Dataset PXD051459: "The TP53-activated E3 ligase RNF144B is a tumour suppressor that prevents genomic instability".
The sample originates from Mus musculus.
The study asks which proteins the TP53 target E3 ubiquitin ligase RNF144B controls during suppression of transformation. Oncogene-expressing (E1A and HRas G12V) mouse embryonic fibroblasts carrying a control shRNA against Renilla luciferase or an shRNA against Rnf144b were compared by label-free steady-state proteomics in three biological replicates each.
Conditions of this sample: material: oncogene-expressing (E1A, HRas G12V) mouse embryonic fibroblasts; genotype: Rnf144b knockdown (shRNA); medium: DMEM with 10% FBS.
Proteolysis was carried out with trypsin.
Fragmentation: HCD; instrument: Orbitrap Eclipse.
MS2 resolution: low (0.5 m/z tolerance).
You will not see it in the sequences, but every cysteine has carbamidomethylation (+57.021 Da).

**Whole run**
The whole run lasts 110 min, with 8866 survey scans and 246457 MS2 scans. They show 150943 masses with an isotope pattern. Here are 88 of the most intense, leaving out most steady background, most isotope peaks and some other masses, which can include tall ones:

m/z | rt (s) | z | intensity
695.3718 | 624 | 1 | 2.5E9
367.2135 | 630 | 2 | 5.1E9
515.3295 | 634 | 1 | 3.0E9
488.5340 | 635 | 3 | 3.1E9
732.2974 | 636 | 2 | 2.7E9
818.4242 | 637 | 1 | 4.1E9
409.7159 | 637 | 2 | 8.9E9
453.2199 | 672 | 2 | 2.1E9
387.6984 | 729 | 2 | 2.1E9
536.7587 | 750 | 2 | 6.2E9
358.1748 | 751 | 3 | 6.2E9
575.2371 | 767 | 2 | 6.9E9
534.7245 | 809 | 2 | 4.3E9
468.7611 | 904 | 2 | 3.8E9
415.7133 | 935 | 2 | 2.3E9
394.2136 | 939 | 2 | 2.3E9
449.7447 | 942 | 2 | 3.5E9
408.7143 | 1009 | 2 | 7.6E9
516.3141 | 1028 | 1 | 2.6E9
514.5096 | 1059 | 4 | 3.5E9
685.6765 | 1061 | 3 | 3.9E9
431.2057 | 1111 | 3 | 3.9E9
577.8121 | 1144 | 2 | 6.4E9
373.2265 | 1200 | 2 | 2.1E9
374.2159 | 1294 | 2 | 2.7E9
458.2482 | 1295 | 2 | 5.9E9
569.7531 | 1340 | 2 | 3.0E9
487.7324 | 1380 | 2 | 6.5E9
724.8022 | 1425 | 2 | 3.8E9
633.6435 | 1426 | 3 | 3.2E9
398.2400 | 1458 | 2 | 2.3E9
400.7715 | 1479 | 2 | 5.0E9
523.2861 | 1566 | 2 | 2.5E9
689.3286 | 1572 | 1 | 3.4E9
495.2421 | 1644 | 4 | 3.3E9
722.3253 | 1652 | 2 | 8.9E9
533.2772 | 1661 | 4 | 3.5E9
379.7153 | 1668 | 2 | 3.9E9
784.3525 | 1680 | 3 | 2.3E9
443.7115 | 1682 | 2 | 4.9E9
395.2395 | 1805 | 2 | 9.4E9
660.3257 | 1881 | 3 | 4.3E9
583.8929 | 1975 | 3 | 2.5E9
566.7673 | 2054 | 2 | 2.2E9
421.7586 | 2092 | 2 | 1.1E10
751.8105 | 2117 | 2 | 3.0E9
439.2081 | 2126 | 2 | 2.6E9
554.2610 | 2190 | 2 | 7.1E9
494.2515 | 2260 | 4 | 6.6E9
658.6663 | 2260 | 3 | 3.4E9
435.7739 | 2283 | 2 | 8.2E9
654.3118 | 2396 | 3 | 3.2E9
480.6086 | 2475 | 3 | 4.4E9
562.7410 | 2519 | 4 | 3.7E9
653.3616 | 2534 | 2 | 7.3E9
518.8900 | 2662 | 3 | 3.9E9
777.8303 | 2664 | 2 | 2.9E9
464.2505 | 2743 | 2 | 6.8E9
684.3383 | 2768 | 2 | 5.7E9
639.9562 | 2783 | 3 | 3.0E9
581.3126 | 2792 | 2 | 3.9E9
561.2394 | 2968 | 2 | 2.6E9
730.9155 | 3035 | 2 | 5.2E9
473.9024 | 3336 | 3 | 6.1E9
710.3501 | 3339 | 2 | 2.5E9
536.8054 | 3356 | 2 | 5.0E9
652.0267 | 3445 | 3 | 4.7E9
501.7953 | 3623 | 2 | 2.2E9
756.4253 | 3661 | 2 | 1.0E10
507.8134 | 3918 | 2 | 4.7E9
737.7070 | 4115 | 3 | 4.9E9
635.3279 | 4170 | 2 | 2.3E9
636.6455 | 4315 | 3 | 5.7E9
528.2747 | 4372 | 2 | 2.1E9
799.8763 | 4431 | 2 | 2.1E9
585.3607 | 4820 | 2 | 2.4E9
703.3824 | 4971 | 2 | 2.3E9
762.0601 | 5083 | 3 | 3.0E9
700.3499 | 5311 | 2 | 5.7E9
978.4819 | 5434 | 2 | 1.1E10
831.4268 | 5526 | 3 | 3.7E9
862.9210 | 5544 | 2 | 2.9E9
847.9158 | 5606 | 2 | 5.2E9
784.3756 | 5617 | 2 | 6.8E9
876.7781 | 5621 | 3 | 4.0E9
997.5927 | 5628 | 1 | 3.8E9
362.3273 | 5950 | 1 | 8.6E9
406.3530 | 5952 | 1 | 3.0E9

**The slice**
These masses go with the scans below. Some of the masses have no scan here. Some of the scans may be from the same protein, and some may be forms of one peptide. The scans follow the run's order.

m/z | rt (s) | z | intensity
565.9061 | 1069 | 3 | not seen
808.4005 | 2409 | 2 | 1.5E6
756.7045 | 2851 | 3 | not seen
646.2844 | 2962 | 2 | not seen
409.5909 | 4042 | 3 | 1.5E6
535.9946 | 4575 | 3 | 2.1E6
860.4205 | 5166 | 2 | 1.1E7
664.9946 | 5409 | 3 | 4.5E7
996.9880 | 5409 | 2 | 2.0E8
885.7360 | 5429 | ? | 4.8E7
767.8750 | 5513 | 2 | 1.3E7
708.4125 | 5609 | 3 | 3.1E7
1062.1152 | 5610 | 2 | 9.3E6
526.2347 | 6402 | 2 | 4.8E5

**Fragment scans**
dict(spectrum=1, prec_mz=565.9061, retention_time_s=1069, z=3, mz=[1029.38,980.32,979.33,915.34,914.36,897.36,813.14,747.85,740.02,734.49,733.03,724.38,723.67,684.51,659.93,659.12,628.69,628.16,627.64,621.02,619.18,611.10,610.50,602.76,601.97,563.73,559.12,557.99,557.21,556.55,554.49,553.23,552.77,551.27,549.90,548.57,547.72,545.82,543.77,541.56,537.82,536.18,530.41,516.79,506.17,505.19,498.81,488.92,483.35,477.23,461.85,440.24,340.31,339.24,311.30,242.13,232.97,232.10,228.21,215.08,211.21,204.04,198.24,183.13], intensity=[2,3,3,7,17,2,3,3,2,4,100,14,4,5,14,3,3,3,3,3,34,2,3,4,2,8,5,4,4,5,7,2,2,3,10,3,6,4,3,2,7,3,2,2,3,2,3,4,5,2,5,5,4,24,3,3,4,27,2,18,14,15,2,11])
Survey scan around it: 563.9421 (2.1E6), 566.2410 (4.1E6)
Top candidate: ACPLQPDHRDDENE - high, 99%
Protein: PCNA-associated factor (Pclaf, Q9CQX4)
Peak identities: 204.04 = a_2 | 215.08 = b_2-NH3 | 232.10 = b_2 | 506.17 = y_4 | 553.23 = b_5-NH3 | 563.73 = y_9²⁺ | 619.18 = y_10-H2O²⁺ or y_10-NH3²⁺ | 684.51 = y_11²⁺ | 733.03 = y_12²⁺ | 914.36 = y_7 | 915.34 = y_7 13C | 1029.38 = y_8

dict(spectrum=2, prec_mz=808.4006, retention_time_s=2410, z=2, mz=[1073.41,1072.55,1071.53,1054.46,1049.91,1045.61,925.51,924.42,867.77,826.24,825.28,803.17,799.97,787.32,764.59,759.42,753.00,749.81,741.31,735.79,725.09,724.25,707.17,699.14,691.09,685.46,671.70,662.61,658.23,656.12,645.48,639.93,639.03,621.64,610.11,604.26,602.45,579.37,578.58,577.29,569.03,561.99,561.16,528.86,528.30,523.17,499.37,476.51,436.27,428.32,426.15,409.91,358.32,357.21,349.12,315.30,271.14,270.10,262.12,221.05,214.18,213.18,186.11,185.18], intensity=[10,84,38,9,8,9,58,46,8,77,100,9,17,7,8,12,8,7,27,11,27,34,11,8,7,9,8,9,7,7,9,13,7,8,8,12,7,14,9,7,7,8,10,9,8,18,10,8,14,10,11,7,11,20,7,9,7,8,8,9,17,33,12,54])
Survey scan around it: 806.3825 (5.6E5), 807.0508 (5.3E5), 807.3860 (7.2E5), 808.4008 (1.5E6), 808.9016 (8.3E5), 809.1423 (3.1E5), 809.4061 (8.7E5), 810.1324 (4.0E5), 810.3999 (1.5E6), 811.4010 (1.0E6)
Top candidate: VLGSSTFVTNSSSSSR - high, 99%
Protein: PCNA-associated factor (Pclaf, Q9CQX4)
Peak identities: 185.18 = a_2 | 213.18 = b_2 | 262.12 = y_2 | 270.10 = b_3 | 349.12 = y_3 | 357.21 = b_4 | 426.15 = b_5-H2O | 436.27 = y_4 | 523.17 = y_5 | 528.30 = b_6-NH3 | 724.25 = y_7 | 749.81 = y_15-H2O²⁺ | 825.28 = y_8 | 924.42 = y_9 | 1054.46 = y_10-NH3 | 1071.53 = y_10

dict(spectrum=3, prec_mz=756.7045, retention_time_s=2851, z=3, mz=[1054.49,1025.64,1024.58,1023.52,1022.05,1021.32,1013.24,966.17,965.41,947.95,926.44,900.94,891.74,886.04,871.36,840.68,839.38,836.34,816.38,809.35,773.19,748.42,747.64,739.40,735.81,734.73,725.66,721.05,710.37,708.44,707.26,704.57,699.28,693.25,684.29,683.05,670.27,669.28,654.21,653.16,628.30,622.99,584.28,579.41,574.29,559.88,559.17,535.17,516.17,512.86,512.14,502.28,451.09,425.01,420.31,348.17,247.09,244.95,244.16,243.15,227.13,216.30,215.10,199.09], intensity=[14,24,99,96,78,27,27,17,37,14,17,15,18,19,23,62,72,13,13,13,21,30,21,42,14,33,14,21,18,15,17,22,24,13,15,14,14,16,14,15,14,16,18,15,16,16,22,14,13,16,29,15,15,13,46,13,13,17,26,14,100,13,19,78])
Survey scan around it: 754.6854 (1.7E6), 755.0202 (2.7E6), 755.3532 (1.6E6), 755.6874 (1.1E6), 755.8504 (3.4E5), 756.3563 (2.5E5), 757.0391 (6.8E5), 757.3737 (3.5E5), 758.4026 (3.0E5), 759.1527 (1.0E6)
Top candidate: LLLEEDSQSTEPSPGLNSSHK - fairly high, 90%
Protein: Telomeric repeat-binding factor 2 (Terf2, O35144)
Peak identities: 199.09 = a_2 | 227.13 = b_2 | 420.31 = y_8²⁺ | 512.14 = y_10²⁺ | 734.73 = y_14²⁺ | 836.34 = y_16²⁺ | 839.38 = y_8 | 926.44 = y_9 | 965.41 = y_18²⁺ | 1021.32 = y_19²⁺ | 1023.52 = y_10

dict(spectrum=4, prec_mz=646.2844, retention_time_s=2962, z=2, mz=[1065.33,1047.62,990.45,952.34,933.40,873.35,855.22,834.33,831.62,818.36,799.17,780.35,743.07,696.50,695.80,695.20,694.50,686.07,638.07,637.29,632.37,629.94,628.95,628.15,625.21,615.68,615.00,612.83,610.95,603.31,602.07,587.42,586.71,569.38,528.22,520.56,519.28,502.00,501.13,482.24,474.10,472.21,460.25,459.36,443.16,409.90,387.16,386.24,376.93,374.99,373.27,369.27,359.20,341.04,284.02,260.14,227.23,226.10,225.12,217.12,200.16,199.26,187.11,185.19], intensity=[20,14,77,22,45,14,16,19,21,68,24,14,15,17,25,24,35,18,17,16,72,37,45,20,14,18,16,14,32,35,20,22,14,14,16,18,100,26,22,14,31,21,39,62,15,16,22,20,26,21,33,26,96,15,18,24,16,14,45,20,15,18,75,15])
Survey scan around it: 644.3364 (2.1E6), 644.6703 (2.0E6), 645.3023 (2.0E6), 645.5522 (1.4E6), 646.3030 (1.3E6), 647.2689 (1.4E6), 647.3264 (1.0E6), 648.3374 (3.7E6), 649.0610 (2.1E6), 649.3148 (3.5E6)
Top candidate: VSDGDWICPDK - high, 99%
Protein: Zinc finger Ran-binding domain-containing protein 2 (Zranb2, Q9R020)
Peak identities: 187.11 = b_2 | 359.20 = y_3 or b_4 | 409.90 = y_6²⁺ | 474.10 = b_5 | 519.28 = y_4 | 632.37 = y_5 | 637.29 = precursor-H2O²⁺ | 818.36 = y_6 | 933.40 = y_7 | 990.45 = y_8

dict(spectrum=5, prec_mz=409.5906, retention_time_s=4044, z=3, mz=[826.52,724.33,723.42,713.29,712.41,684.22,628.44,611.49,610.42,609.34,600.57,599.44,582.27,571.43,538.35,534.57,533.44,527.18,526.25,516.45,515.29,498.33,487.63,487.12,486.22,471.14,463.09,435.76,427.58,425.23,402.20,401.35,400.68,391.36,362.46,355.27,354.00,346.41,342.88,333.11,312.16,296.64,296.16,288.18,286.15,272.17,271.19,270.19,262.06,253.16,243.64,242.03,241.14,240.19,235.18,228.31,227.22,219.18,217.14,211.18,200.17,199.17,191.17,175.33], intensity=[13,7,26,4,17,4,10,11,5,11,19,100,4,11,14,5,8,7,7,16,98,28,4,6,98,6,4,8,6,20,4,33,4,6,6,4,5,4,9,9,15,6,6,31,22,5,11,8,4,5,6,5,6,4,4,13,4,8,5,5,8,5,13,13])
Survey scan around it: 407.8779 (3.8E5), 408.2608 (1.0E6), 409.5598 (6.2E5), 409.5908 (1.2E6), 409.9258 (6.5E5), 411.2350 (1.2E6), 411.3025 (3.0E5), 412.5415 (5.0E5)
Top candidate: LRTDLLNIIR - high, 99%
Protein: Telomeric repeat-binding factor 2 (Terf2, O35144)
Peak identities: 175.33 = y_1 | 253.16 = b_2-NH3 | 271.19 = y_2-NH3 | 288.18 = y_2 | 401.35 = y_3 | 402.20 = y_3 13C | 486.22 = b_4 | 487.12 = b_4 13C | 498.33 = y_4-NH3 | 515.29 = y_4 | 516.45 = y_4 13C | 599.44 = b_5 | 600.57 = b_5 13C | 628.44 = y_5 | 712.41 = b_6 | 713.29 = b_6 13C | 826.52 = b_7

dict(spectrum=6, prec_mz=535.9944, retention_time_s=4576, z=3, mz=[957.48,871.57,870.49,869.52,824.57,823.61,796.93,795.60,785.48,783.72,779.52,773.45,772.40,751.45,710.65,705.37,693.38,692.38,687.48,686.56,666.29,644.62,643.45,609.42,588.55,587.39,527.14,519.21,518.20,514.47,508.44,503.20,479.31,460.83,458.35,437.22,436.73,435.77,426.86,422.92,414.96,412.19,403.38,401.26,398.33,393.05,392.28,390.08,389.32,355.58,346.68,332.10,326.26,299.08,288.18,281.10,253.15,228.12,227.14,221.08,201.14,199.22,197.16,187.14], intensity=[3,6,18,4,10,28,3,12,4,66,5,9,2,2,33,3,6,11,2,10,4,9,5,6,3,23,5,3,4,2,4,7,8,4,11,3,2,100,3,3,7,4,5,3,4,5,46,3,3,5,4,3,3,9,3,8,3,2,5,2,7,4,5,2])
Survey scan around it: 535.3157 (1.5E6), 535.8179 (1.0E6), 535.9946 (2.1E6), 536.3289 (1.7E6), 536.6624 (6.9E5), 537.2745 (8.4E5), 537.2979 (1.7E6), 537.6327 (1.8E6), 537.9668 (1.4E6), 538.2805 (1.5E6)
Top candidate: LRPLETLPVEGLIR - high, 99%
Protein: Cytoplasmic dynein 1 heavy chain 1 (Dync1h1, Q9JHU4)
Peak identities: 288.18 = y_2 | 392.28 = y_7²⁺ | 401.26 = y_3 | 458.35 = y_4 | 587.39 = y_5 | 588.55 = y_5 13C | 609.42 = b_5 | 686.56 = y_6 | 687.48 = y_6 13C | 692.38 = b_6-H2O | 693.38 = b_6-H2O 13C | 710.65 = b_6 | 783.72 = y_7 | 823.61 = b_7 | 824.57 = b_7 13C

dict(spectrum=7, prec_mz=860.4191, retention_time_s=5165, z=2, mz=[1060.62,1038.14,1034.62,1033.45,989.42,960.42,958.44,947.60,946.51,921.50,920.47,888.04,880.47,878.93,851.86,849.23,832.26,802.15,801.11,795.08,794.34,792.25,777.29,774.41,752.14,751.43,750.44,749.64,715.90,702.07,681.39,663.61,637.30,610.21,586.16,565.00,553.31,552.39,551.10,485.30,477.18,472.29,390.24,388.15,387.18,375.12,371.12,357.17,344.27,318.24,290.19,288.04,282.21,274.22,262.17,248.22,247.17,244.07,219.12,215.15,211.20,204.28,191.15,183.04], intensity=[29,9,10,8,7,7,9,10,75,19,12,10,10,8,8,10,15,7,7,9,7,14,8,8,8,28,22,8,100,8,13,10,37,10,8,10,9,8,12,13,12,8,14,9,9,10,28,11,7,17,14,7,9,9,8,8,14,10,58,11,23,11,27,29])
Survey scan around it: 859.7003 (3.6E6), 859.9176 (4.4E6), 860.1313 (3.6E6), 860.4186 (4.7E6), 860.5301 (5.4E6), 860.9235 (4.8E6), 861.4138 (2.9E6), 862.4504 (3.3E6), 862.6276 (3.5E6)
Top candidate: AFAPICNPVLCSWGK - high, 99%
Protein: S-formylglutathione hydrolase (Esd, Q9R0P3)
Peak identities: 191.15 = a_2 | 204.28 = y_2 | 219.12 = b_2 | 262.17 = a_3 | 290.19 = b_3 | 387.18 = b_4 | 390.24 = y_3 | 472.29 = a_5 | 477.18 = y_4 | 637.30 = y_5 | 715.90 = y_12²⁺ | 750.44 = y_6 | 751.43 = y_13²⁺ | 774.41 = b_7 | 946.51 = y_8 | 947.60 = y_8 13C | 1060.62 = y_9

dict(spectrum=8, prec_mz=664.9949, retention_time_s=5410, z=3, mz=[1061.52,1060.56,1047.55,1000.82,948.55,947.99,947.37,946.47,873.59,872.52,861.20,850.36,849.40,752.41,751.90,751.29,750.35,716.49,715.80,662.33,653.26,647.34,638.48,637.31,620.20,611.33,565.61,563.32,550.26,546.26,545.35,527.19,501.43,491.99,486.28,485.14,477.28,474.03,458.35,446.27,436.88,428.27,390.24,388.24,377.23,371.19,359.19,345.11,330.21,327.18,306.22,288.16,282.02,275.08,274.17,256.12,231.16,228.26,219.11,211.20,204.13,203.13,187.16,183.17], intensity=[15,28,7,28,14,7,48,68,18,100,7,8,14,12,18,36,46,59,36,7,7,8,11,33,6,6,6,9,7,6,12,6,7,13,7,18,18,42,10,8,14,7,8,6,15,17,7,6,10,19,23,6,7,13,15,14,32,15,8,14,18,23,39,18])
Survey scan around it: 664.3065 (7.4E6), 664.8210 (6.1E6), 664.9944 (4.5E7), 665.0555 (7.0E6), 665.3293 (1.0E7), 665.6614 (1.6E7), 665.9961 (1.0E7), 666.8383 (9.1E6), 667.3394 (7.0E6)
Relative to scan 7, the neutral mass is about 273.14 Da heavier. Shared peaks include scan 7's y_2, y_3, y_4, y_5, y_6, y_8, y_9 and y_12²⁺. Moved by the same mass: that scan's b_3 to 563.32 (b_6 here), b_7 to 1047.55 (b_10 here).
Top candidate: SVSAFAPICNPVLCSWGK - high, 99%
Protein: S-formylglutathione hydrolase (Esd, Q9R0P3)
Peak identities: 187.16 = b_2 | 204.13 = y_2 | 256.12 = b_3-H2O | 274.17 = b_3 | 327.18 = b_4-H2O | 345.11 = b_4 | 390.24 = y_3 | 458.35 = b_9-H2O²⁺ | 474.03 = y_8²⁺ | 477.28 = y_4 | 545.35 = b_6-H2O | 546.26 = b_6-H2O 13C | 563.32 = b_6 | 620.20 = y_5-NH3 | 637.31 = y_5 | 638.48 = y_5 13C | 715.80 = y_12²⁺ | 750.35 = y_6 | 849.40 = y_7 | 850.36 = y_7 13C | 946.47 = y_8 | 947.37 = y_8 13C | 1047.55 = b_10 | 1060.56 = y_9 | 1061.52 = y_9 13C

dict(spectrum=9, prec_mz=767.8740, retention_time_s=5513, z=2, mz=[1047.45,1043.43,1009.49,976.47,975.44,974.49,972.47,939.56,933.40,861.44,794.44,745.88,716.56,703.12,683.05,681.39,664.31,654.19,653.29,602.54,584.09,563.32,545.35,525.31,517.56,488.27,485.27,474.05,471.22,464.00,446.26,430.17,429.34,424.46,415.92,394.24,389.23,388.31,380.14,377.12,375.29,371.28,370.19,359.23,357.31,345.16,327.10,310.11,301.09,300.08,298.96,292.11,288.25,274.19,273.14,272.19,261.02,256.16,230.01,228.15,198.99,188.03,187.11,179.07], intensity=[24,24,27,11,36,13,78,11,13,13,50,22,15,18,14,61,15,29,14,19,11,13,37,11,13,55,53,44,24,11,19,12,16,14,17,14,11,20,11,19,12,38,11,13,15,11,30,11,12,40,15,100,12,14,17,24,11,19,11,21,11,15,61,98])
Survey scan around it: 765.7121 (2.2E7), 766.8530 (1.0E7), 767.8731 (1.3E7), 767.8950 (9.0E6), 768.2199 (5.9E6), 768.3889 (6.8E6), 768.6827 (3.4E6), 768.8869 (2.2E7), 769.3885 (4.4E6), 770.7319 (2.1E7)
Relative to scan 8, this peptide measures about 458.23 Da lighter. The peaks in common include that scan's b_2, b_4, b_6 and b_10. Moved by the same mass: that scan's y_5 to 179.07 (y_1 here), y_6 to 292.11 (y_2 here), y_8 to 488.27 (y_4 here).
Top candidate: SVSAFAPICNPVLC - high, 99%
Protein: S-formylglutathione hydrolase (Esd, Q9R0P3)
Peak identities: 179.07 = y_1 | 187.11 = b_2 | 256.16 = b_3-H2O | 292.11 = y_2 | 327.10 = b_4-H2O | 345.16 = b_4 | 488.27 = y_4 | 545.35 = b_6-H2O | 563.32 = b_6 | 933.40 = b_9 | 972.47 = y_8 | 1043.43 = y_9 | 1047.45 = b_10

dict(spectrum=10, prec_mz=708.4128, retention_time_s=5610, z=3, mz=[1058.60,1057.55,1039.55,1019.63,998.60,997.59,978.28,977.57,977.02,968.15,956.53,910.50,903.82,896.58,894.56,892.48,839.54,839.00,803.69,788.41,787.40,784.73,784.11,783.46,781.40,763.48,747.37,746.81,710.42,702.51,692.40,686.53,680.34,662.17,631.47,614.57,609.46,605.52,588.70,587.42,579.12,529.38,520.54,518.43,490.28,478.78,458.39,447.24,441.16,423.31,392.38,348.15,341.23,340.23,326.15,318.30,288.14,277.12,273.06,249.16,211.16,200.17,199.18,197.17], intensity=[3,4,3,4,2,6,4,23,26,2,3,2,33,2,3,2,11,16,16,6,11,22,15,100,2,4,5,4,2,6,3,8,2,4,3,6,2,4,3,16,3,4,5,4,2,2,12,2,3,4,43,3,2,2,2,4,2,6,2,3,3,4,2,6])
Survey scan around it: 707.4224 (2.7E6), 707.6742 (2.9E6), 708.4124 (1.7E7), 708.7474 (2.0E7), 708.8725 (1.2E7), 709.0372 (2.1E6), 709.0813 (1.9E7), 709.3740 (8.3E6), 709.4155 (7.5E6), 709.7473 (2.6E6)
Against scan 6, the neutral mass is about 517.26 Da heavier. The peaks in common include that scan's y_2, y_4, y_5, y_6, y_7 and y_7²⁺.
Top candidate: GIFEALRPLETLPVEGLIR - high, 99%
Protein: Cytoplasmic dynein 1 heavy chain 1 (Dync1h1, Q9JHU4)
Peak identities: 288.14 = y_2 | 318.30 = b_3 | 392.38 = y_7²⁺ | 447.24 = b_4 | 458.39 = y_4 | 587.42 = y_5 | 631.47 = b_6 | 686.53 = y_6 | 783.46 = y_7 | 787.40 = b_7 | 788.41 = b_7 13C | 803.69 = y_14²⁺ | 839.00 = y_15²⁺ | 896.58 = y_8 | 903.82 = y_16²⁺ | 977.02 = y_17²⁺

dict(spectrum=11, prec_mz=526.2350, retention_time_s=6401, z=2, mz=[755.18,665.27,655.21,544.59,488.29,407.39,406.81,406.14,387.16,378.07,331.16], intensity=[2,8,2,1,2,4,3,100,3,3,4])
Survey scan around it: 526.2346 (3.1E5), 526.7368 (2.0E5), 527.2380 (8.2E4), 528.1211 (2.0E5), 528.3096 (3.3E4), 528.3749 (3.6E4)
Top candidate: unassigned

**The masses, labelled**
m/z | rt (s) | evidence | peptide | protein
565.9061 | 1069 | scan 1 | ACPLQPDHRDDENE | Pclaf
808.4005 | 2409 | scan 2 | VLGSSTFVTNSSSSSR | Pclaf
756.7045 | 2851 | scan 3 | LLLEEDSQSTEPSPGLNSSHK | Terf2
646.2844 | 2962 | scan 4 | VSDGDWICPDK | Zranb2
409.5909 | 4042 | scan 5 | LRTDLLNIIR | Terf2
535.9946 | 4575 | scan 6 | LRPLETLPVEGLIR | Dync1h1
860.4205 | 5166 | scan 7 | AFAPICNPVLCSWGK | Esd
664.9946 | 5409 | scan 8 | SVSAFAPICNPVLCSWGK | Esd
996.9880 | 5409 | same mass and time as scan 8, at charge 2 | SVSAFAPICNPVLCSWGK | Esd
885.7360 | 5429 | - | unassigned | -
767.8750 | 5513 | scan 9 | SVSAFAPICNPVLC | Esd
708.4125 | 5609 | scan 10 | GIFEALRPLETLPVEGLIR | Dync1h1
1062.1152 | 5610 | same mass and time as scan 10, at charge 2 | GIFEALRPLETLPVEGLIR | Dync1h1
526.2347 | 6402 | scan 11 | unassigned | -

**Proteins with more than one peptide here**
- Scans 1 and 2: 2 peptides of PCNA-associated factor (Pclaf, Q9CQX4). These scans cover residues 25-40 and 97-110 of its 110 residues.
- Scans 3 and 5: 2 peptides of Telomeric repeat-binding factor 2 (Terf2, O35144). These scans cover residues 236-245 and 406-426 of its 541 residues.
- Scans 6 and 10: 2 peptides of Cytoplasmic dynein 1 heavy chain 1 (Dync1h1, Q9JHU4). These scans cover residues 2803-2821 of its 4644 residues.
- Scans 7, 8 and 9: 3 peptides of S-formylglutathione hydrolase (Esd, Q9R0P3). These scans cover residues 168-185 of its 282 residues.